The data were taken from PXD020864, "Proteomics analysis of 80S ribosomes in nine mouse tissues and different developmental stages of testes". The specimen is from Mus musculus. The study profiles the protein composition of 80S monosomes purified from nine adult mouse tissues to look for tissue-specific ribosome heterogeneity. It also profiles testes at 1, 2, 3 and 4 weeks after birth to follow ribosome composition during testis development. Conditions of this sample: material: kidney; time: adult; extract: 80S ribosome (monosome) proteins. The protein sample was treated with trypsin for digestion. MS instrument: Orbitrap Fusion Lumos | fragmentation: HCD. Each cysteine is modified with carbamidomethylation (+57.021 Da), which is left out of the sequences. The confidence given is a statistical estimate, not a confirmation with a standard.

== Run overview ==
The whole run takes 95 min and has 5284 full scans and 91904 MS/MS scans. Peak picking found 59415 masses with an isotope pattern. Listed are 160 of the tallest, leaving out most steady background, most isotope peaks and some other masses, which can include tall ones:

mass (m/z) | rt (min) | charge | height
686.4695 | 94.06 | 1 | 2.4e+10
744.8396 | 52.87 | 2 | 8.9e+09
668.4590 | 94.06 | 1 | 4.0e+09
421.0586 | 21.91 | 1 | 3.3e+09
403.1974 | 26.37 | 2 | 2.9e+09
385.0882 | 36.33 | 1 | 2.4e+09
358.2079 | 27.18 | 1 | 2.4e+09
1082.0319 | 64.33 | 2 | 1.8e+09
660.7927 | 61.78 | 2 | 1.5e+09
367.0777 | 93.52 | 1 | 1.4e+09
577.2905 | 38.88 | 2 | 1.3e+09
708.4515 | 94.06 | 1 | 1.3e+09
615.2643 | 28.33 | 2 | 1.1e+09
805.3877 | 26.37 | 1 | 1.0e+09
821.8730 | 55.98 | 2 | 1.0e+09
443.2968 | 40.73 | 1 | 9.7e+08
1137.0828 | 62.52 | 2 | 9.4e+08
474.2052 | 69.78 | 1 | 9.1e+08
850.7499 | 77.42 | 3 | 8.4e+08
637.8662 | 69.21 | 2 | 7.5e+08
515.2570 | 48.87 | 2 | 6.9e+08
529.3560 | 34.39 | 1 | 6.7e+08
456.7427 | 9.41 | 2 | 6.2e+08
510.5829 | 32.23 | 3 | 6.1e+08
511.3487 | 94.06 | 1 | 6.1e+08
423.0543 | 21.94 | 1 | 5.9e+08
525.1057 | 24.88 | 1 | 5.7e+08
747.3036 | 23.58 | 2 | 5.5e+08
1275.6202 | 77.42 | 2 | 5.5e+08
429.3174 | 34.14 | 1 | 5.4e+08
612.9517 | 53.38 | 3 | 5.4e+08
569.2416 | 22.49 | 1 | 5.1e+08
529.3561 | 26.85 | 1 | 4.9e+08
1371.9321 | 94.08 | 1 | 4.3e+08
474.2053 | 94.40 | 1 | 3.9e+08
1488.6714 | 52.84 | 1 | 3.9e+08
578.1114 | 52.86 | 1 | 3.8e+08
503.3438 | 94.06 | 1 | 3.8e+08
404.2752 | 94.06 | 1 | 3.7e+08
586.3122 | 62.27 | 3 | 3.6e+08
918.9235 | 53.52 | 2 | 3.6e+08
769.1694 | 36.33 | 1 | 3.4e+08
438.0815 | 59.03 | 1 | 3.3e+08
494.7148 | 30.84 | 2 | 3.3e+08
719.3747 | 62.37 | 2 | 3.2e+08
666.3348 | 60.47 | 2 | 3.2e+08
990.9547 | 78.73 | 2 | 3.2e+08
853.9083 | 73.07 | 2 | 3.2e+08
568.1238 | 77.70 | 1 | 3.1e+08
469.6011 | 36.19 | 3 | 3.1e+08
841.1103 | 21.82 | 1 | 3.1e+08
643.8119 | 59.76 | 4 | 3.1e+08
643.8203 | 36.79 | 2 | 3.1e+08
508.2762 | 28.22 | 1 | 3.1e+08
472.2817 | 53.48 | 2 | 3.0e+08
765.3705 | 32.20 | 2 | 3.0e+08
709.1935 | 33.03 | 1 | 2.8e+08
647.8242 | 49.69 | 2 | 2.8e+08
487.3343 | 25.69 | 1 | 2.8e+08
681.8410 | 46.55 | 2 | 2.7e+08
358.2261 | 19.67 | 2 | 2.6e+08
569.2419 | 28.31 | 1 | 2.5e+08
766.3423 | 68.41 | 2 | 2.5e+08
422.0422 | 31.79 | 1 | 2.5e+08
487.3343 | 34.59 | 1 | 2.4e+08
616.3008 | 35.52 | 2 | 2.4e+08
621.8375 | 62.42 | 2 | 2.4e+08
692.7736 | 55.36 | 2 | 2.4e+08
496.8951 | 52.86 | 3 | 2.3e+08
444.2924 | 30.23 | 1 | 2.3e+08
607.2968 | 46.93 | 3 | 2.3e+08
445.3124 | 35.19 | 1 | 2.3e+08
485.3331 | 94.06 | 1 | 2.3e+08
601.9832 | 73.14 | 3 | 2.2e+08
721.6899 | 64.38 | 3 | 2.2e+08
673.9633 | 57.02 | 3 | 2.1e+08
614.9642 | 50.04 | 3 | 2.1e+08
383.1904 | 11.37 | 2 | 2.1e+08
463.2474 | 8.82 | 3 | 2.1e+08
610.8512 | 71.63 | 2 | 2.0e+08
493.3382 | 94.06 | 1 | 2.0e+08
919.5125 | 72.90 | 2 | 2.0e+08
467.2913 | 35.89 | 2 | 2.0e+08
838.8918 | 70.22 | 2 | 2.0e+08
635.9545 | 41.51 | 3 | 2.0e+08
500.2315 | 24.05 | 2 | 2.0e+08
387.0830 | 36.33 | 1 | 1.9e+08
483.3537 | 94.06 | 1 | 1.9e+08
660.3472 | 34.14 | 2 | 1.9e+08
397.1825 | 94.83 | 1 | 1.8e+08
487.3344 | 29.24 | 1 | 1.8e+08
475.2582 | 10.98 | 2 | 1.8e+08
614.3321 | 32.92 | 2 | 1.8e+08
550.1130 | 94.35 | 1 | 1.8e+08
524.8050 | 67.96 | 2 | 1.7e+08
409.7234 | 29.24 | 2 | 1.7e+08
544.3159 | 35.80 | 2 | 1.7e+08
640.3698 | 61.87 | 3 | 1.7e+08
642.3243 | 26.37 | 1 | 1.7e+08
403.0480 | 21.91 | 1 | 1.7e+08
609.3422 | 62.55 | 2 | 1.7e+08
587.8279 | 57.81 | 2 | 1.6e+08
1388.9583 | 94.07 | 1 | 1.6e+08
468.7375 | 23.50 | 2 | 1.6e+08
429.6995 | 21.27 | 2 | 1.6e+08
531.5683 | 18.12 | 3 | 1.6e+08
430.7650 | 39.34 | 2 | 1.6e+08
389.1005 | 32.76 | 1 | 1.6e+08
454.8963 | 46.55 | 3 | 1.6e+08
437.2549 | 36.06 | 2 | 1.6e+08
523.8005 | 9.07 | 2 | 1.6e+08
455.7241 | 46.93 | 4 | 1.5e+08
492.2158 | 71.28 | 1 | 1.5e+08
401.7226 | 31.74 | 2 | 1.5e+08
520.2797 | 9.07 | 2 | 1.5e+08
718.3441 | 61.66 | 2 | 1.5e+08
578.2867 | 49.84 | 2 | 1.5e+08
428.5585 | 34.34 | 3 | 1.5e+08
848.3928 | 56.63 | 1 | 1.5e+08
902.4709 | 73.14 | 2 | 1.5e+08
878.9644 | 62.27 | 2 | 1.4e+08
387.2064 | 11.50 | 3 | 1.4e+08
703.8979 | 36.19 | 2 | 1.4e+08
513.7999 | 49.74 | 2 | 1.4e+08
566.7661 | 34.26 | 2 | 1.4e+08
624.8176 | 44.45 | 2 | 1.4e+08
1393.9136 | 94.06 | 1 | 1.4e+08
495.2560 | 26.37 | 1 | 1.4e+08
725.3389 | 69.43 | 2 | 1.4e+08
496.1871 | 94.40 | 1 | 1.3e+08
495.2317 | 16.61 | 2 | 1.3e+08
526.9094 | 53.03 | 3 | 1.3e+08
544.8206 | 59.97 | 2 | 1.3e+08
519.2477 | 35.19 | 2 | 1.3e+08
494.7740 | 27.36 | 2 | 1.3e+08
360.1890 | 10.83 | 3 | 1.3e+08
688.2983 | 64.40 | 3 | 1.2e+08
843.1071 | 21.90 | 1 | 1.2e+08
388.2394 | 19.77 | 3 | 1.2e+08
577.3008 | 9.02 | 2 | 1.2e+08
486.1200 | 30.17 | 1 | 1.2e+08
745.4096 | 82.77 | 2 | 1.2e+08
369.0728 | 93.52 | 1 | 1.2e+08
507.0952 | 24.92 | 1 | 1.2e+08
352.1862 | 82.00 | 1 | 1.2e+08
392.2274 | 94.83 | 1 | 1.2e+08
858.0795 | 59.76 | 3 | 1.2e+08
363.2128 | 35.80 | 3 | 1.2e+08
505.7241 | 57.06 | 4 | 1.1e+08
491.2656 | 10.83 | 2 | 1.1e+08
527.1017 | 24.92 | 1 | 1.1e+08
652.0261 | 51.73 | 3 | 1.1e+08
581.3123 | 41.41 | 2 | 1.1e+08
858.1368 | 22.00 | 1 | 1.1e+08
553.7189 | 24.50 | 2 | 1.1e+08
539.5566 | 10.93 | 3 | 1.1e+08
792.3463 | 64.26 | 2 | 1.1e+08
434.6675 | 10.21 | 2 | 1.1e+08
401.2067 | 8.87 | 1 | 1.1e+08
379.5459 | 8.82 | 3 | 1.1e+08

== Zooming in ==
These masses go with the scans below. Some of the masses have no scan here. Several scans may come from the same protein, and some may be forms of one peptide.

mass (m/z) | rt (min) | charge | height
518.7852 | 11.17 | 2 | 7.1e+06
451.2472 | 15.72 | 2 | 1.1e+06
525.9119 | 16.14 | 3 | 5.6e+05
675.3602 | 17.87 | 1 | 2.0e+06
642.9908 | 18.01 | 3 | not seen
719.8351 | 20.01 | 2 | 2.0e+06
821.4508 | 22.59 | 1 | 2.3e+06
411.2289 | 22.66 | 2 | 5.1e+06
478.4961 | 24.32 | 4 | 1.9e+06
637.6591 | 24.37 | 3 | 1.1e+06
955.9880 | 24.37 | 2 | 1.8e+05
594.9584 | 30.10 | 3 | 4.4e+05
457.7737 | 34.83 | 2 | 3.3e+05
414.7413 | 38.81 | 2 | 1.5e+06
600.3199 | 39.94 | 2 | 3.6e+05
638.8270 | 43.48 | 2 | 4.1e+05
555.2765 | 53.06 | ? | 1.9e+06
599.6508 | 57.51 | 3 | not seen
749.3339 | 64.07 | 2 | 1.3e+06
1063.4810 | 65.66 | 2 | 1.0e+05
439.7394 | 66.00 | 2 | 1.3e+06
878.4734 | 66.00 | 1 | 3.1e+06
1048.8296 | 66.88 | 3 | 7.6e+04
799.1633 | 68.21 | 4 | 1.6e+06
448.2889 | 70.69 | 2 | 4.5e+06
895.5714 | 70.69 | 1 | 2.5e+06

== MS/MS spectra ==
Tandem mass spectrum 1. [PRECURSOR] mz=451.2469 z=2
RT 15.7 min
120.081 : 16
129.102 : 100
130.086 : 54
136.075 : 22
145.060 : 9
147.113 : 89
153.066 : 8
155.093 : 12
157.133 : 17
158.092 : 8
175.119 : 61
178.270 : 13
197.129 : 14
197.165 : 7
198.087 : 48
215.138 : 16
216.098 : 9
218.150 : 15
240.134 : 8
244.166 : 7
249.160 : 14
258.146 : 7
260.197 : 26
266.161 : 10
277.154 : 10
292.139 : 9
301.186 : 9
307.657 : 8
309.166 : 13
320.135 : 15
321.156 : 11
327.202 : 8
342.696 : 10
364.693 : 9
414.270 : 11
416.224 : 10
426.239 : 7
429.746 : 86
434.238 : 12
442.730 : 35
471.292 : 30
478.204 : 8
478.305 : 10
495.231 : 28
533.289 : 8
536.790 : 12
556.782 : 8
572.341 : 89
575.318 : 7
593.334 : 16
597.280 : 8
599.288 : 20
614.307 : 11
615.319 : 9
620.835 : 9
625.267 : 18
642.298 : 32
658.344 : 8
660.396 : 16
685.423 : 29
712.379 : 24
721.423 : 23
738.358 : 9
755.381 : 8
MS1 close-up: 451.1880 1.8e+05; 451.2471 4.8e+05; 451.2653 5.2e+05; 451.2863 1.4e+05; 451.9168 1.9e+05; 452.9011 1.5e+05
Top candidate: (carb)-HKDAFLK [good, 85%]
Ion assignments: 120.081 -> imm(F), 129.102 -> y1-H2O, 130.086 -> y1-NH3, 147.113 -> y1, 260.197 -> y2, 292.139 -> b2-NH3, 309.166 -> b2, 442.730 -> precursor-NH3++, 478.204 -> b4-NH3, 478.305 -> y4, 495.231 -> b4, 575.318 -> y5-H2O, 593.334 -> y5, 614.307 -> a5, 625.267 -> b5-NH3, 642.298 -> b5, 721.423 -> y6, 738.358 -> b6-NH3, 755.381 -> b6

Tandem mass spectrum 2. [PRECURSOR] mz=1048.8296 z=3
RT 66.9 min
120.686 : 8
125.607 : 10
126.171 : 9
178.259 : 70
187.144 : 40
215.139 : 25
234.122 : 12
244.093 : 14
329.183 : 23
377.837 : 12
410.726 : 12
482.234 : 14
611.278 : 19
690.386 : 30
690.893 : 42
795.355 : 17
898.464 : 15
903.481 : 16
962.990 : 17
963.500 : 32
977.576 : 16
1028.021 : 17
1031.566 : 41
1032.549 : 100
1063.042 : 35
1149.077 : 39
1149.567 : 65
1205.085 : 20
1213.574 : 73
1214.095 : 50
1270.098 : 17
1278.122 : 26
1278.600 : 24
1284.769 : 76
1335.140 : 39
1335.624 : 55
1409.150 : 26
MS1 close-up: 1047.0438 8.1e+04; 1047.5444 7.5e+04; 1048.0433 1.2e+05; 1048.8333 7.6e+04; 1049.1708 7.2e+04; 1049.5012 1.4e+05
Top candidate: TLNFNEEGDAEEAMVDNWRPAQPLKNR [good, 90%]
Ion assignments: 187.144 -> a2, 215.139 -> b2, 244.093 -> int(GDA), 329.183 -> b3, 690.386 -> y11++, 690.893 -> y11++ iso1, 898.464 -> y15++, 962.990 -> y16++, 963.500 -> y16++ iso1, 1063.042 -> y18++, 1149.077 -> y20++, 1205.085 -> y21-NH3++, 1213.574 -> y21++, 1278.122 -> y22++, 1335.140 -> y23++

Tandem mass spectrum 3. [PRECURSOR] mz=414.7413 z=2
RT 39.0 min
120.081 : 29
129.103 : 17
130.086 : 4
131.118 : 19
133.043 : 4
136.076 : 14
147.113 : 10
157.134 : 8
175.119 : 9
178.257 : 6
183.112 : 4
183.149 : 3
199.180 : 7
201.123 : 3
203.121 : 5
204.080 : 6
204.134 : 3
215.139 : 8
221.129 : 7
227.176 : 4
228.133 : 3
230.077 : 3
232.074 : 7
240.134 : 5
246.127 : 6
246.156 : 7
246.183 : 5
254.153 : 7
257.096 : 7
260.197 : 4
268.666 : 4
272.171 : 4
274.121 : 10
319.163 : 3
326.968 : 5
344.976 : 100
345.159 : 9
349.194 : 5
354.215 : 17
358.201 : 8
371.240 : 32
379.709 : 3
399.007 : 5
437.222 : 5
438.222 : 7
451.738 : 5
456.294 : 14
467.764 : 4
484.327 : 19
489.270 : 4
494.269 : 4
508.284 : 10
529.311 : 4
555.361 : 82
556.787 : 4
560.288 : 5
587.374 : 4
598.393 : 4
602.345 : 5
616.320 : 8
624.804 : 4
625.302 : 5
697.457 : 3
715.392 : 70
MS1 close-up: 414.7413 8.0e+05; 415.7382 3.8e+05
Top candidate: ICAIPRV [tentative, 60%]
Ion assignments: 133.043 -> imm(C(cam)), 246.127 -> a2, 274.121 -> b2, 345.159 -> b3, 354.215 -> y3-NH3, 358.201 -> y6++, 371.240 -> y3, 484.327 -> y4, 555.361 -> y5, 715.392 -> y6

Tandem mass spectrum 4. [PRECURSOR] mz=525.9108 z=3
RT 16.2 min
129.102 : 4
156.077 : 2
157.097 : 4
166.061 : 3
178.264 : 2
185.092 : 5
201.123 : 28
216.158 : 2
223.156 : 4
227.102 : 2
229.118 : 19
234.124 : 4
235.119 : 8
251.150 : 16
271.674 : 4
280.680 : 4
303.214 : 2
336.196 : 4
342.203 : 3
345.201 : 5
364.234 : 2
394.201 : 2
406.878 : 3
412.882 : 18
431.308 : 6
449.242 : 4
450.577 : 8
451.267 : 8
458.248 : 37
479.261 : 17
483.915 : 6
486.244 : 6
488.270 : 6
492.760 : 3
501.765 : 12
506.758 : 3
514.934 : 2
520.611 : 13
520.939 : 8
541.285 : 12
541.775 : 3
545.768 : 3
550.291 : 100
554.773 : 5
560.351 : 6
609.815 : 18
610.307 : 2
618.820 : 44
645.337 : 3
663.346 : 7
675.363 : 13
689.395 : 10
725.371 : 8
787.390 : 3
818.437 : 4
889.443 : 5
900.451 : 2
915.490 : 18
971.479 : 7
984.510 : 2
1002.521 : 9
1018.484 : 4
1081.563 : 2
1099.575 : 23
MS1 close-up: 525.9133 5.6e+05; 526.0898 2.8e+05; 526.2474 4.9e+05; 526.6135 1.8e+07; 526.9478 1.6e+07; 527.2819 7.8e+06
Top candidate: not identified

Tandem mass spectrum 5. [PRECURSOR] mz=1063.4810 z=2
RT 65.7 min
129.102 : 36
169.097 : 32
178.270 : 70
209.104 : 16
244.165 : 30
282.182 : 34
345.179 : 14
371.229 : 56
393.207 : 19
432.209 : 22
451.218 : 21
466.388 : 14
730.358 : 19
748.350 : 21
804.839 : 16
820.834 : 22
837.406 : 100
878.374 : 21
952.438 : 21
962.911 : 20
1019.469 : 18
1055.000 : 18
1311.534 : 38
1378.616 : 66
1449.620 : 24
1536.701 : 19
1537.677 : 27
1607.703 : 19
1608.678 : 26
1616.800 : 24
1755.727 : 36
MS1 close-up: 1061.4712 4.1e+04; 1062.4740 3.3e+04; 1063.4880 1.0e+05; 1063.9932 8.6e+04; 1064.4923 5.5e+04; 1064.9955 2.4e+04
Top candidate: TDKSSASAPDVDDPEAFPALA plus a sodium ion in place of a proton (+21.982 Da), site not determined [tentative, 40%]
Ion assignments: 169.097 -> int(AP), 282.182 -> int(PAL), 345.179 -> b3, 371.229 -> y4, 432.209 -> b4, 748.350 -> b8, 804.839 -> b16++, 837.406 -> y8, 878.374 -> b17++, 952.438 -> y9, 1378.616 -> y13, 1536.701 -> y15, 1607.703 -> y16, 1608.678 -> b16, 1755.727 -> b17

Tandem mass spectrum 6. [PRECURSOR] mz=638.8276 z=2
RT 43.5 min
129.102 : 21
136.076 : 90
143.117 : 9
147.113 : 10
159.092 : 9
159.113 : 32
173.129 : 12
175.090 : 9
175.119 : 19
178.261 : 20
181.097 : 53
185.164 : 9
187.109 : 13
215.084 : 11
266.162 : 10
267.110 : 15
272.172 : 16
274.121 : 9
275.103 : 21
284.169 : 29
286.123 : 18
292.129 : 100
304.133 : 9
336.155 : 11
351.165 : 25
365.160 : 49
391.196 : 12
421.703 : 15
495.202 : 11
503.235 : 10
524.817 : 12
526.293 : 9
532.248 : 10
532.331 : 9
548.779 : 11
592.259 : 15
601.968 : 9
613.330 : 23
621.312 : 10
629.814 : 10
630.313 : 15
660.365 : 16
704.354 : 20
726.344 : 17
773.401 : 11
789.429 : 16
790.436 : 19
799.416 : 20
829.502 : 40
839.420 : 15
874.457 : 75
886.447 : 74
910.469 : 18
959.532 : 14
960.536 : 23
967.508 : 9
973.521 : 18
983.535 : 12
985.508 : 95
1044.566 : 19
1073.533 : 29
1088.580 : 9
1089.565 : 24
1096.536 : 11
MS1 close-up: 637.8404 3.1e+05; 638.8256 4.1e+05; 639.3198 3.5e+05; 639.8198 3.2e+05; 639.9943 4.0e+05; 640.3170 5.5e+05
Top candidate: MTAVGLCQVAAR [good, 90%]
Ion assignments: 175.119 -> y1, 215.084 -> b2-H2O, 286.123 -> b3-H2O, 304.133 -> b3, 630.313 -> precursor-NH3++, 704.354 -> y6, 874.457 -> y8, 973.521 -> y9, 1044.566 -> y10

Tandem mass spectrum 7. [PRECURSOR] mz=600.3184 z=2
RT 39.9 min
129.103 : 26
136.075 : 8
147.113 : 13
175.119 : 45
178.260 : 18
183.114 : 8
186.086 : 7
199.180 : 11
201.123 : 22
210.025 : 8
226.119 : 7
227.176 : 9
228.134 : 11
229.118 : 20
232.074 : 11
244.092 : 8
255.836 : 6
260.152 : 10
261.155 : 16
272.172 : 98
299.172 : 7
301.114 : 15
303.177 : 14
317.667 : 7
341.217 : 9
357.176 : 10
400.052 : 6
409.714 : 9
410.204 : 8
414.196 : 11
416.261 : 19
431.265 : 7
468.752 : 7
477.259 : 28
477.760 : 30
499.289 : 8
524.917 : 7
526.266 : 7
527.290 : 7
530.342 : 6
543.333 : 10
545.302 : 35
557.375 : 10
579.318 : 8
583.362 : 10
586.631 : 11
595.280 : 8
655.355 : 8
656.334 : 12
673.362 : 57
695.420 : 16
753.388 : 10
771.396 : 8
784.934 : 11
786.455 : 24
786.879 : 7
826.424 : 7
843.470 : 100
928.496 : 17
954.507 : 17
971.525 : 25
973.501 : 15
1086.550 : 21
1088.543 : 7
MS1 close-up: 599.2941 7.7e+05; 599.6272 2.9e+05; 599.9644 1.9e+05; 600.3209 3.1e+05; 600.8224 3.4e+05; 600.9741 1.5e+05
Top candidate: LDQGLQELQR [good, 90%]
Ion assignments: 175.119 -> y1, 186.086 -> int(QG), 201.123 -> a2, 229.118 -> b2, 244.092 -> int(DQ), 299.172 -> int(QGL), 301.114 -> int(DQG), 303.177 -> y2, 357.176 -> b3, 414.196 -> b4, 416.261 -> y3, 477.259 -> y8-H2O++, 477.760 -> y8-NH3++, 527.290 -> y4-H2O, 545.302 -> y4, 655.355 -> y5-H2O, 656.334 -> y5-NH3, 673.362 -> y5, 786.455 -> y6, 843.470 -> y7, 954.507 -> y8-NH3, 971.525 -> y8, 1086.550 -> y9

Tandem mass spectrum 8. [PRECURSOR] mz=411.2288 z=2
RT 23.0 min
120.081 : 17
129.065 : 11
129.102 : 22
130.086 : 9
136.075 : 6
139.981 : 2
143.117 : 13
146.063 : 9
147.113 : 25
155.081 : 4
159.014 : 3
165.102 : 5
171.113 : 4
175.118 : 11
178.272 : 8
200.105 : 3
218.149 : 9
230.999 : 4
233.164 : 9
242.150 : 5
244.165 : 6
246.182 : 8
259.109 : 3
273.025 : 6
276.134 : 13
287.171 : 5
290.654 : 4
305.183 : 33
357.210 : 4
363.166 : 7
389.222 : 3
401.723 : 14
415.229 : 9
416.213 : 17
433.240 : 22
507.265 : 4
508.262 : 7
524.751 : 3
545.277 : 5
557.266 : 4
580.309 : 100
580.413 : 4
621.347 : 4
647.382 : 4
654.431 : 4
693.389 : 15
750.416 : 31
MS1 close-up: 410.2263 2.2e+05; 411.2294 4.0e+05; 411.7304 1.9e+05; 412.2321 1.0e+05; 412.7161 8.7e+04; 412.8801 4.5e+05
Top candidate: AGIFQSAK [firm, 99%]
Ion assignments: 120.081 -> imm(F), 129.065 -> b2, 129.102 -> y1-H2O, 130.086 -> y1-NH3, 143.117 -> int(GI-CO), 147.113 -> y1, 171.113 -> int(GI), 218.149 -> y2, 242.150 -> b3, 276.134 -> int(FQ), 287.171 -> y3-H2O, 290.654 -> y5++, 305.183 -> y3, 363.166 -> int(FQS), 389.222 -> b4, 415.229 -> y4-H2O, 416.213 -> y4-NH3, 433.240 -> y4, 580.309 -> y5, 693.389 -> y6, 750.416 -> y7

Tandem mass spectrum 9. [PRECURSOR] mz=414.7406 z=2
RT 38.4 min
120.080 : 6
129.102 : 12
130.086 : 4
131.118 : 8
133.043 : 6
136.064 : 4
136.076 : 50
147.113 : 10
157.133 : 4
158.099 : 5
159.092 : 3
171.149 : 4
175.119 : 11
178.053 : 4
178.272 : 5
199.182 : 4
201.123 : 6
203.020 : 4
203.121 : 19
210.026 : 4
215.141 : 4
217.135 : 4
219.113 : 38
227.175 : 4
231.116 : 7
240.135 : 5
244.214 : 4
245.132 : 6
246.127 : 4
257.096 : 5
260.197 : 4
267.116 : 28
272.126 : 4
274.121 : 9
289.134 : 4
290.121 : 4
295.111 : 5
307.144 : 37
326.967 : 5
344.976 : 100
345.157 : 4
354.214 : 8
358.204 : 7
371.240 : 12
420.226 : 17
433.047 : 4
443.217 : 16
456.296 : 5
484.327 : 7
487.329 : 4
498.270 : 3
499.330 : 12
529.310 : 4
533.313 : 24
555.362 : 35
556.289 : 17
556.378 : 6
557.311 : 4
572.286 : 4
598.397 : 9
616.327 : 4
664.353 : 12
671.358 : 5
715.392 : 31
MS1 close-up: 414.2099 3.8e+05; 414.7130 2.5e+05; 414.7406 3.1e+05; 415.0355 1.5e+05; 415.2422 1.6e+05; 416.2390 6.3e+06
Top candidate: ICAIPRV [tentative, 60%]
Ion assignments: 133.043 -> imm(C(cam)), 246.127 -> a2, 274.121 -> b2, 345.157 -> b3, 354.214 -> y3-NH3, 358.204 -> y6++, 371.240 -> y3, 484.327 -> y4, 555.362 -> y5, 715.392 -> y6

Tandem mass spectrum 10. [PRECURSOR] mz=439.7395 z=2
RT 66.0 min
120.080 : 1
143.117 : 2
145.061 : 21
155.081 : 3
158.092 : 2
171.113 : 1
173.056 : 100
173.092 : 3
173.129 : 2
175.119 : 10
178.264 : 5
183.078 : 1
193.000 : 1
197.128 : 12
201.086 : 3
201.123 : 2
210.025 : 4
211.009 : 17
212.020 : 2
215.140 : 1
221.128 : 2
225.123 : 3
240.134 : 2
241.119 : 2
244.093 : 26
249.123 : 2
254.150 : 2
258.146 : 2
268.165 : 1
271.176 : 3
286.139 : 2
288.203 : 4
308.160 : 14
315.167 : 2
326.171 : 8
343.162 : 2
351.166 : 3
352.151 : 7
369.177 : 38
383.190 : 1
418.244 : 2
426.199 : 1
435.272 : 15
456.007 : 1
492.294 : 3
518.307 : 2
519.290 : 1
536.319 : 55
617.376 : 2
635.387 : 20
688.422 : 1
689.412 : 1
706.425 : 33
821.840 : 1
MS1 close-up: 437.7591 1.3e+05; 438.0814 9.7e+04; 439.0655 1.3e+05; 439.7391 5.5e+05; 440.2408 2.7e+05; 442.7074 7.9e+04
Top candidate: (carb)-EAVTFLR [good, 90%]
Ion assignments: 120.080 -> imm(F), 143.117 -> int(AV-CO), 145.061 -> a1, 158.092 -> y1-NH3, 171.113 -> int(AV), 173.056 -> b1, 173.129 -> int(VT-CO), 175.119 -> y1, 201.123 -> int(VT), 221.128 -> int(TF-CO), 244.093 -> b2, 249.123 -> int(TF), 271.176 -> y2-NH3, 288.203 -> y2, 315.167 -> a3, 343.162 -> b3, 418.244 -> y3-NH3, 426.199 -> b4-H2O, 435.272 -> y3, 518.307 -> y4-H2O, 519.290 -> y4-NH3, 536.319 -> y4, 617.376 -> y5-H2O, 635.387 -> y5, 706.425 -> y6

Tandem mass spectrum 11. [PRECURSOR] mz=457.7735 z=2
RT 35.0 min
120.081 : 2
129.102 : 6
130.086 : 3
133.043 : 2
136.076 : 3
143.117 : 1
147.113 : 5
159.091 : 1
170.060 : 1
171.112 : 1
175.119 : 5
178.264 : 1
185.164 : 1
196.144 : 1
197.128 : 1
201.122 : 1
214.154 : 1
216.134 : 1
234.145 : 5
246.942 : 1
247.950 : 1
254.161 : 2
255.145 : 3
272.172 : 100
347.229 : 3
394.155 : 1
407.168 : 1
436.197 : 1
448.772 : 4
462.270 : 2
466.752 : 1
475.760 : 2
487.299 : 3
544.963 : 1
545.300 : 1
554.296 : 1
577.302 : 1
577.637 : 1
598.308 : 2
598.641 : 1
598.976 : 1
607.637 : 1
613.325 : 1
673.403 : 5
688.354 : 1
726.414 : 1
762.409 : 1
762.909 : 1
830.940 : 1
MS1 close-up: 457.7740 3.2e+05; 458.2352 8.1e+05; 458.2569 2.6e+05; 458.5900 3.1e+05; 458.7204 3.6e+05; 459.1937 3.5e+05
Top candidate: QLSVAQLR [good, 90%]
Ion assignments: 175.119 -> y1, 214.154 -> a2, 448.772 -> precursor-H2O++, 487.299 -> y4, 673.403 -> y6

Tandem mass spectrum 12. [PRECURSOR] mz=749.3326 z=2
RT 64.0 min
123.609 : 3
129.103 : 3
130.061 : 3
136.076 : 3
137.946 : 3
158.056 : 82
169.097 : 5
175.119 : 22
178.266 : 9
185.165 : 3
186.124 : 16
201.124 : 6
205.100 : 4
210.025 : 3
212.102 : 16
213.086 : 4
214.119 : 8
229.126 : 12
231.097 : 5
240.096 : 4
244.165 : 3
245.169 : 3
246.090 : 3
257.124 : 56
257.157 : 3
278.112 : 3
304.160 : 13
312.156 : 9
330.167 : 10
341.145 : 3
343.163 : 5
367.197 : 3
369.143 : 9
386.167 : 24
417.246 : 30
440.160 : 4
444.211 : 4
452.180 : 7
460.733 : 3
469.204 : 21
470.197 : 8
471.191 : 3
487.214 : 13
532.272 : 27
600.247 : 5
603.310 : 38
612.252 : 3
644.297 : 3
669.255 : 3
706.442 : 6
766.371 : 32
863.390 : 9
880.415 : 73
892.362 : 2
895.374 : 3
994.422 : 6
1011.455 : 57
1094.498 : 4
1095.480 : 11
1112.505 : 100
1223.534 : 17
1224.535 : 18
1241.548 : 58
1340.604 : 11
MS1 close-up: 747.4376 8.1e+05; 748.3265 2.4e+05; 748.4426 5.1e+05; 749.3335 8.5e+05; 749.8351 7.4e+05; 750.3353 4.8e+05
Top candidate: (carb)-NVETMNYADIER [good, 90%]
Ion assignments: 130.061 -> a1, 136.076 -> imm(Y), 158.056 -> b1, 175.119 -> y1, 213.086 -> int(ET-H2O), 229.126 -> a2, 231.097 -> int(ET), 240.096 -> b2-NH3, 246.090 -> int(MN), 257.124 -> b2, 278.112 -> int(NY), 304.160 -> y2, 312.156 -> int(VET-H2O), 330.167 -> int(VET), 369.143 -> b3-NH3, 386.167 -> b3, 417.246 -> y3, 469.204 -> b4-H2O, 487.214 -> b4, 532.272 -> y4, 600.247 -> b5-H2O, 603.310 -> y5, 766.371 -> y6, 863.390 -> y7-NH3, 880.415 -> y7, 994.422 -> y8-NH3, 1011.455 -> y8, 1094.498 -> y9-H2O, 1095.480 -> y9-NH3, 1112.505 -> y9, 1223.534 -> y10-H2O, 1224.535 -> y10-H2O iso1, 1241.548 -> y10, 1340.604 -> y11

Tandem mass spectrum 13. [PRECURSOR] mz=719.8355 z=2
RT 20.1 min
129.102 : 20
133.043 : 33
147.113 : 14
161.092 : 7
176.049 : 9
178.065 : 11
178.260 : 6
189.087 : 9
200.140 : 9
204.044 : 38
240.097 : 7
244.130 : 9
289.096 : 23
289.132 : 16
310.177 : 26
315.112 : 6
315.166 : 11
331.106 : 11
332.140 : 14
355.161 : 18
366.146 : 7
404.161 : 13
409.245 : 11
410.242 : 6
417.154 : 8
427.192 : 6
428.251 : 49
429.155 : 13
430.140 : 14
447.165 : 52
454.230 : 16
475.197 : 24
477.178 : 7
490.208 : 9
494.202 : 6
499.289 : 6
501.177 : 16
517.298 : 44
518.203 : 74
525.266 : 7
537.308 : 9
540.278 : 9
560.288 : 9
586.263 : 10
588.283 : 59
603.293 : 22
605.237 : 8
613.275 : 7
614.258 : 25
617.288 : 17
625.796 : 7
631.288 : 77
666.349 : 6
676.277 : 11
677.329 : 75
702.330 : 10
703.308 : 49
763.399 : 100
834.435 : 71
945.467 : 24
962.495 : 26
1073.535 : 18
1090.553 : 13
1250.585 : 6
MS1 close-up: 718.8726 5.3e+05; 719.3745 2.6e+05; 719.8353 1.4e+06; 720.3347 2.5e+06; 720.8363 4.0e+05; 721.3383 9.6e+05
Top candidate: TSCQQAPEQVYK [firm, 99%]
Ion assignments: 129.102 -> y1-H2O, 133.043 -> imm(C(cam)), 147.113 -> y1, 161.092 -> a2, 189.087 -> b2, 310.177 -> y2, 331.106 -> b3-H2O, 355.161 -> int(PEQ), 409.245 -> y3, 417.154 -> int(CQQ), 454.230 -> int(PEQV), 477.178 -> b4, 537.308 -> y4, 605.237 -> b5, 617.288 -> y10-NH3++, 625.796 -> y10++, 666.349 -> y5, 676.277 -> b6, 763.399 -> y6, 834.435 -> y7, 945.467 -> y8-NH3, 962.495 -> y8, 1073.535 -> y9-NH3, 1090.553 -> y9, 1250.585 -> y10

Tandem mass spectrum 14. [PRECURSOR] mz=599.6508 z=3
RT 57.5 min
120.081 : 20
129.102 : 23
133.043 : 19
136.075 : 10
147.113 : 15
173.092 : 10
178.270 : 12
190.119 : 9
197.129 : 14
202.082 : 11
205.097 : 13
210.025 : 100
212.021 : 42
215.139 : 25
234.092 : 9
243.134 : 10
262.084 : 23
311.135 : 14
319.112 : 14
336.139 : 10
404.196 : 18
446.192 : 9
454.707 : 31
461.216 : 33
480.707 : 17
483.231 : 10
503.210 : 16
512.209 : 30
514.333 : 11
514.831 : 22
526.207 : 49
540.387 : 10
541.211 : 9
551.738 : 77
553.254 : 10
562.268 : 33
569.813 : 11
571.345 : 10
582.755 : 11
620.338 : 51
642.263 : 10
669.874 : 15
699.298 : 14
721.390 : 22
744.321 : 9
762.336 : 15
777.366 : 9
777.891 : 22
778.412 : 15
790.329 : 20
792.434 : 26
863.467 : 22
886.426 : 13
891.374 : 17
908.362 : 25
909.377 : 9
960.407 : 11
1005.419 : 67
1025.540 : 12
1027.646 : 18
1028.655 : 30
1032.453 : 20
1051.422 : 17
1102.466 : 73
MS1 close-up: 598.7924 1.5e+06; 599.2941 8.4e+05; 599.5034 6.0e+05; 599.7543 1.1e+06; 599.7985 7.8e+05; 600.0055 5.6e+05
Top candidate: ELDTVTLEDIKEHVR [good, 90%]
Ion assignments: 215.139 -> a2, 243.134 -> b2, 569.813 -> y9++, 620.338 -> y10++, 669.874 -> y11++, 1025.540 -> y8
Probably co-isolated: FGMAATLAGTMK/2 at m/z 599.80, with 147.113 -> y1, 205.097 -> b2, 336.139 -> b3, 721.390 -> y7, 792.434 -> y8, 863.467 -> y9

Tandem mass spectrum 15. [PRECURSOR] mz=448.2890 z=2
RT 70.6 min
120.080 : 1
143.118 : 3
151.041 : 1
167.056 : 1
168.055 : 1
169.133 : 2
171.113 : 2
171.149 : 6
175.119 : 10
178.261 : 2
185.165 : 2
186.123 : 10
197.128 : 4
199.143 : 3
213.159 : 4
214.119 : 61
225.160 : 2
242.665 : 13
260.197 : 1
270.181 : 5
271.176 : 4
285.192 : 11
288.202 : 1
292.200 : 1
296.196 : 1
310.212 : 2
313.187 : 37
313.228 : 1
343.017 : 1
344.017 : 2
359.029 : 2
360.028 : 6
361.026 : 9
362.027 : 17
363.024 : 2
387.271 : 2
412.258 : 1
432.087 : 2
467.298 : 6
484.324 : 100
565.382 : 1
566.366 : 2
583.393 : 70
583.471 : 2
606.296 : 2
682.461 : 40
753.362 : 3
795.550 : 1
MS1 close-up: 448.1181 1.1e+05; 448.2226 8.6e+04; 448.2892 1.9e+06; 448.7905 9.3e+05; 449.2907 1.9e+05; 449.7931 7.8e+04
Top candidate: (carb)-GLVVPVIR [good, 90%]
Ion assignments: 169.133 -> int(VP-CO), 171.149 -> int(VV-CO), 175.119 -> y1, 185.165 -> int(LV-CO), 186.123 -> a2, 197.128 -> int(VP), 199.143 -> int(VV), 213.159 -> int(LV), 214.119 -> b2, 242.665 -> y4++, 271.176 -> y2-NH3, 285.192 -> a3, 288.202 -> y2, 292.200 -> y5++, 296.196 -> int(VVP), 310.212 -> int(PVI), 313.187 -> b3, 387.271 -> y3, 412.258 -> b4, 467.298 -> y4-NH3, 484.324 -> y4, 566.366 -> y5-NH3, 583.393 -> y5, 682.461 -> y6, 795.550 -> y7

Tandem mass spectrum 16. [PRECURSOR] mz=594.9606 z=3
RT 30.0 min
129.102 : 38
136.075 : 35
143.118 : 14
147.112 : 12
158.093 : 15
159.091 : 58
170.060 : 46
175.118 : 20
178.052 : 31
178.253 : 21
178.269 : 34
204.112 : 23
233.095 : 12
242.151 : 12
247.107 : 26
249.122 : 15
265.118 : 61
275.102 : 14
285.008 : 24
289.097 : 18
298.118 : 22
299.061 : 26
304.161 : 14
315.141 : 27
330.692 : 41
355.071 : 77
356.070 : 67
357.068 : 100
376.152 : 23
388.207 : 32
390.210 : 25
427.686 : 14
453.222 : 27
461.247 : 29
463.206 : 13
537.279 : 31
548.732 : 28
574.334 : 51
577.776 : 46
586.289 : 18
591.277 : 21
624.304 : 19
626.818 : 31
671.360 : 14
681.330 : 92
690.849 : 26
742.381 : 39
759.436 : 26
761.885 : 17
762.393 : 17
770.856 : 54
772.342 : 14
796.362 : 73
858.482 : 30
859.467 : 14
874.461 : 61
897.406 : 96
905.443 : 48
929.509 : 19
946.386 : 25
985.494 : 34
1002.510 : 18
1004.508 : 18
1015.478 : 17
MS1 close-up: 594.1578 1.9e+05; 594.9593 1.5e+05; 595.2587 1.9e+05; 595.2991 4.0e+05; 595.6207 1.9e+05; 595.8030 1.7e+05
Top candidate: MEGHYVHAGNILGTQR [good, 90%]
Ion assignments: 136.075 -> imm(Y), 158.093 -> y1-NH3, 175.118 -> y1, 233.095 -> a2, 427.686 -> b7++, 461.247 -> y4, 463.206 -> b8++, 548.732 -> b10++, 574.334 -> y5, 681.330 -> b13-H2O++, 761.885 -> y14++, 762.393 -> y14++ iso1, 796.362 -> b15-NH3++, 858.482 -> y8, 929.509 -> y9

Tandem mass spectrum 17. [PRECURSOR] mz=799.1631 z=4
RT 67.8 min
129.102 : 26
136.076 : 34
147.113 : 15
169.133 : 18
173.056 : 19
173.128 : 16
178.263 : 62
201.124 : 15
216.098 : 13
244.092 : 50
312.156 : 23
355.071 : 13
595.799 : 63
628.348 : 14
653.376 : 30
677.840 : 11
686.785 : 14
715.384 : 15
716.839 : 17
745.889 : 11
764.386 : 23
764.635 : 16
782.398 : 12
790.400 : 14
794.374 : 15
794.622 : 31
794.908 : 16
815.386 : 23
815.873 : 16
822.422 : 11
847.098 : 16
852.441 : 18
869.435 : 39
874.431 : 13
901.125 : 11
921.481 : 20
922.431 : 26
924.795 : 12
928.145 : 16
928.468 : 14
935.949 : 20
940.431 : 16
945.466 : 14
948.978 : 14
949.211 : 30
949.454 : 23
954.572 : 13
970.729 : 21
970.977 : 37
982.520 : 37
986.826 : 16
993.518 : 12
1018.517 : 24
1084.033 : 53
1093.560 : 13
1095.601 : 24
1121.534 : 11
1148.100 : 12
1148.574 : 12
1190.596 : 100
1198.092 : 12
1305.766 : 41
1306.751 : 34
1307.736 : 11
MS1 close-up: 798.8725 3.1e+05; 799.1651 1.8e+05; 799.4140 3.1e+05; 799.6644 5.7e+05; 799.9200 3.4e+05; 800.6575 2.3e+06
Top candidate: QSPVDIDTATAQHDPALQPLLISYDKAASK [good, 90%]
Ion assignments: 129.102 -> y1-H2O, 136.076 -> imm(Y), 147.113 -> y1, 216.098 -> b2, 312.156 -> int(PVD), 653.376 -> y12++, 764.386 -> y7-H2O, 782.398 -> y7, 794.908 -> precursor-NH3++++, 815.386 -> b16-H2O++, 815.873 -> b16-NH3++, 869.435 -> y8, 928.145 -> y26+++, 935.949 -> b18-H2O++, 982.520 -> y9, 993.518 -> y28+++, 1095.601 -> y10, 1198.092 -> b23-NH3++

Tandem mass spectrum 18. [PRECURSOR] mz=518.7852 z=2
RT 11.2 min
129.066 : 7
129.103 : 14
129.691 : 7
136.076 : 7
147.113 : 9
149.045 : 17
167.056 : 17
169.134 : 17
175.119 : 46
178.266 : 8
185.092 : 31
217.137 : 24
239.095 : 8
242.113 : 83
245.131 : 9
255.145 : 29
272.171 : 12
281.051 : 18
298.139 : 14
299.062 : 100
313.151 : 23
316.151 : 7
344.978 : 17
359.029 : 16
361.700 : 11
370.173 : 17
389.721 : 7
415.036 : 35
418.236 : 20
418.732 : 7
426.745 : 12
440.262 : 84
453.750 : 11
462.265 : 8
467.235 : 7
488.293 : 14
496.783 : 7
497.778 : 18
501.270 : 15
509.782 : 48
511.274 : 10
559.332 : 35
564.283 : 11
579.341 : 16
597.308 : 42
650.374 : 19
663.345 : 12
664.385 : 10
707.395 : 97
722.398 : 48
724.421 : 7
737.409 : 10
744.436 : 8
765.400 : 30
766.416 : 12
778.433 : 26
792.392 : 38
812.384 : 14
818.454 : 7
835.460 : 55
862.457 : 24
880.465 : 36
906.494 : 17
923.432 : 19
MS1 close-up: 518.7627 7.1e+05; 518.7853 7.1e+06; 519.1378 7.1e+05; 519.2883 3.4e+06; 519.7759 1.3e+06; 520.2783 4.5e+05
Top candidate: (ac)-AAGAGARPAPR [firm, 99%]
Ion assignments: 129.066 -> int(AG), 175.119 -> y1, 185.092 -> b2, 242.113 -> b3, 255.145 -> y2-NH3, 272.171 -> y2, 313.151 -> b4, 370.173 -> b5, 389.721 -> y8-NH3++, 418.236 -> y9-NH3++, 426.745 -> y9++, 440.262 -> y4, 453.750 -> y10-NH3++, 462.265 -> y10++, 509.782 -> precursor-H2O++, 579.341 -> y5-NH3, 597.308 -> b7, 650.374 -> y6-NH3, 707.395 -> y7-NH3, 724.421 -> y7, 737.409 -> a9, 765.400 -> b9, 778.433 -> y8-NH3, 835.460 -> y9-NH3, 862.457 -> b10, 906.494 -> y10-NH3
Probably co-isolated: DSLYAQGKR/2 at m/z 519.27, with 316.151 -> b3, 488.293 -> y4, 559.332 -> y5, 722.398 -> y6

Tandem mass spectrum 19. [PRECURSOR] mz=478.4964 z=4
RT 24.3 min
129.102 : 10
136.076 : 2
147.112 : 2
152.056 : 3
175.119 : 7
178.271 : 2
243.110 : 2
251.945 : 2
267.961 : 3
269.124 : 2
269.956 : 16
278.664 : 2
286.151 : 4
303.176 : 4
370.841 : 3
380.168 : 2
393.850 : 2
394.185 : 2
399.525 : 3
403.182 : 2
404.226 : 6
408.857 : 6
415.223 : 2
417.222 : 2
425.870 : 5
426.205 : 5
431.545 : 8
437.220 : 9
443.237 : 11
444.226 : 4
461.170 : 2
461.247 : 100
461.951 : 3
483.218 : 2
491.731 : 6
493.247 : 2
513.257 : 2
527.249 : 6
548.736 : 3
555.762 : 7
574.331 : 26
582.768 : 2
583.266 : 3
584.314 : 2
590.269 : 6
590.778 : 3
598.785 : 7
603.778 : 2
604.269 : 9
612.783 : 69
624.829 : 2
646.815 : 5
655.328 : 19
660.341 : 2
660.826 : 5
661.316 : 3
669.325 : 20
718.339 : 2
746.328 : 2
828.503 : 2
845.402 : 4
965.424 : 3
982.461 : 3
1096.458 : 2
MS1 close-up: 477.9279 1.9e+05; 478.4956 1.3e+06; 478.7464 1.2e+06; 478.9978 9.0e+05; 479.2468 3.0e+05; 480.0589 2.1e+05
Relative to scan 16, the neutral mass is about 128.10 Da heavier. Shared peaks include that scan's y1, y4 and y5. Moved by the same mass, divided by the ion's charge: scan 16's b7++ to 491.731 (b8++ here), b8++ to 527.249 (b9++ here), b10++ to 612.783 (b11++ here).
Top candidate: KMEGHYVHAGNILGTQR [firm, 99%]
Ion assignments: 136.076 -> imm(Y), 175.119 -> y1, 243.110 -> int(AGN), 278.664 -> y5-H2O++, 286.151 -> y2-NH3, 303.176 -> y2, 370.841 -> b10+++, 380.168 -> int(HAGN), 404.226 -> y3, 408.857 -> b11+++, 443.237 -> y4-H2O, 461.247 -> y4, 483.218 -> b8-NH3++, 491.731 -> b8++, 527.249 -> b9++, 555.762 -> b10++, 574.331 -> y5, 583.266 -> b5, 603.778 -> b11-H2O++, 604.269 -> b11-NH3++, 612.783 -> b11++, 669.325 -> b12++, 718.339 -> a6, 746.328 -> b6, 845.402 -> b7, 965.424 -> b8-NH3, 982.461 -> b8

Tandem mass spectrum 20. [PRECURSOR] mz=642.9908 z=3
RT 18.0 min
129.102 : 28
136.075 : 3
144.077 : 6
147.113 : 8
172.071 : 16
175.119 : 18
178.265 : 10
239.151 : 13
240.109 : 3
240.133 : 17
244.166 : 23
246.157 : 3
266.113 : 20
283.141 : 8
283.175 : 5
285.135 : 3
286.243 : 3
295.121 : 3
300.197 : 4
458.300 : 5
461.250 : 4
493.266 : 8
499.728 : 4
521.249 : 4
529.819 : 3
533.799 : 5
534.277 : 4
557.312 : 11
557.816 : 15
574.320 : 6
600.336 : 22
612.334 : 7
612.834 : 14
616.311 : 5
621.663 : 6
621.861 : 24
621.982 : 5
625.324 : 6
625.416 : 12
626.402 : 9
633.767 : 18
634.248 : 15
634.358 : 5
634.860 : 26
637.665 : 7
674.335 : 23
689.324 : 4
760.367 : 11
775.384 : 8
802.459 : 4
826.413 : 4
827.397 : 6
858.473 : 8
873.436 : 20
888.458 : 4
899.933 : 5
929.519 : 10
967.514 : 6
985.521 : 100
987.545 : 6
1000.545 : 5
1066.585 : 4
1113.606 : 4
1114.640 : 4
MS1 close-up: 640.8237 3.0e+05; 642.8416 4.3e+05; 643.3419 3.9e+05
Compared with scan 19, the neutral mass is about 15.99 Da heavier. Recurring here: scan 19's y1, y4 and y5. Shifted by that mass, divided by the ion's charge: scan 19's b8++ to 499.728.
Top candidate: KM(ox)EGHYVHAGNILGTQR [good, 90%]
Ion assignments: 136.075 -> imm(Y), 175.119 -> y1, 461.250 -> y4, 499.728 -> b8++, 533.799 -> y10++, 557.312 -> y5-NH3, 574.320 -> y5, 826.413 -> y15++, 858.473 -> y8, 899.933 -> y16++, 929.519 -> y9, 1066.585 -> y10

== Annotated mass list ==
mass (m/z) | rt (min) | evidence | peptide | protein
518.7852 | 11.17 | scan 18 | (ac)-AAGAGARPAPR | Chpt1
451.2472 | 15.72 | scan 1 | (carb)-HKDAFLK | Dlst
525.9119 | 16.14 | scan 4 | unknown | -
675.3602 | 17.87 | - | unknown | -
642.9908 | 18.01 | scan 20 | KM(ox)EGHYVHAGNILGTQR | Mrpl27
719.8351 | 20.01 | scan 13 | TSCQQAPEQVYK | Chpt1
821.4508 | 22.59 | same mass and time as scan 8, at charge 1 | AGIFQSAK | Cox6c
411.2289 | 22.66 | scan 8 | AGIFQSAK | Cox6c
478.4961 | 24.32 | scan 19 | KMEGHYVHAGNILGTQR | Mrpl27
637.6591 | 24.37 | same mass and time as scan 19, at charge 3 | KMEGHYVHAGNILGTQR | Mrpl27
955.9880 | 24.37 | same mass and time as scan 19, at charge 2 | KMEGHYVHAGNILGTQR | Mrpl27
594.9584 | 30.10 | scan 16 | MEGHYVHAGNILGTQR | Mrpl27
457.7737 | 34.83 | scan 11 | QLSVAQLR | Naalad2
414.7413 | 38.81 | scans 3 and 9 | ICAIPRV (uncertain) | -
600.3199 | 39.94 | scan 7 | LDQGLQELQR | Slc22a12
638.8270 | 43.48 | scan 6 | MTAVGLCQVAAR | Slc22a12
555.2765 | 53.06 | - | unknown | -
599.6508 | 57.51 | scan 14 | ELDTVTLEDIKEHVR | Psmd3
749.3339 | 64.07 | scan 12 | (carb)-NVETMNYADIER | Dlst
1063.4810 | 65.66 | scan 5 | TDKSSASAPDVDDPEAFPALA with a sodium ion in place of a proton (+21.982 Da) (unlocalised) (only a guess) | Serbp1, if the peptide is right
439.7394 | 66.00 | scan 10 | (carb)-EAVTFLR | Dlst
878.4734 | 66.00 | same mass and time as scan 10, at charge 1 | (carb)-EAVTFLR | Dlst
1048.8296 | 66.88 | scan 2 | TLNFNEEGDAEEAMVDNWRPAQPLKNR | Ca2
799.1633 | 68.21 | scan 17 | QSPVDIDTATAQHDPALQPLLISYDKAASK | Ca2
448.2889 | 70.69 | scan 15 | (carb)-GLVVPVIR | Dlst
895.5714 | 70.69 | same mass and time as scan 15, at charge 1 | (carb)-GLVVPVIR | Dlst

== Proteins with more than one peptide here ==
- Scans 1, 10, 12 and 15: 4 peptides of Dihydrolipoyllysine-residue succinyltransferase component of 2-oxoglutarate dehydrogenase complex, mitochondrial (Dlst, Q9D2G2). These scans cover residues 267-273, 327-346 and 432-438 of its 454 residues.
- Scans 2 and 17: 2 peptides of Carbonic anhydrase 2 (Ca2, P00920). These scans cover residues 28-57 and 227-253 of its 260 residues.
- Scans 6 and 7: 2 peptides of Solute carrier family 22 member 12 (Slc22a12, Q8CFZ5). These scans cover residues 292-301 and 466-477 of its 553 residues.
- Scans 13 and 18: 2 peptides of Cholinephosphotransferase 1 (Chpt1, Q8C025). These scans cover residues 2-12 and 384-395 of its 398 residues.
- Scans 16, 19 and 20: 2 peptides of Large ribosomal subunit protein bL27m (Mrpl27, Q99N92). These scans cover residues 55-71 of its 148 residues.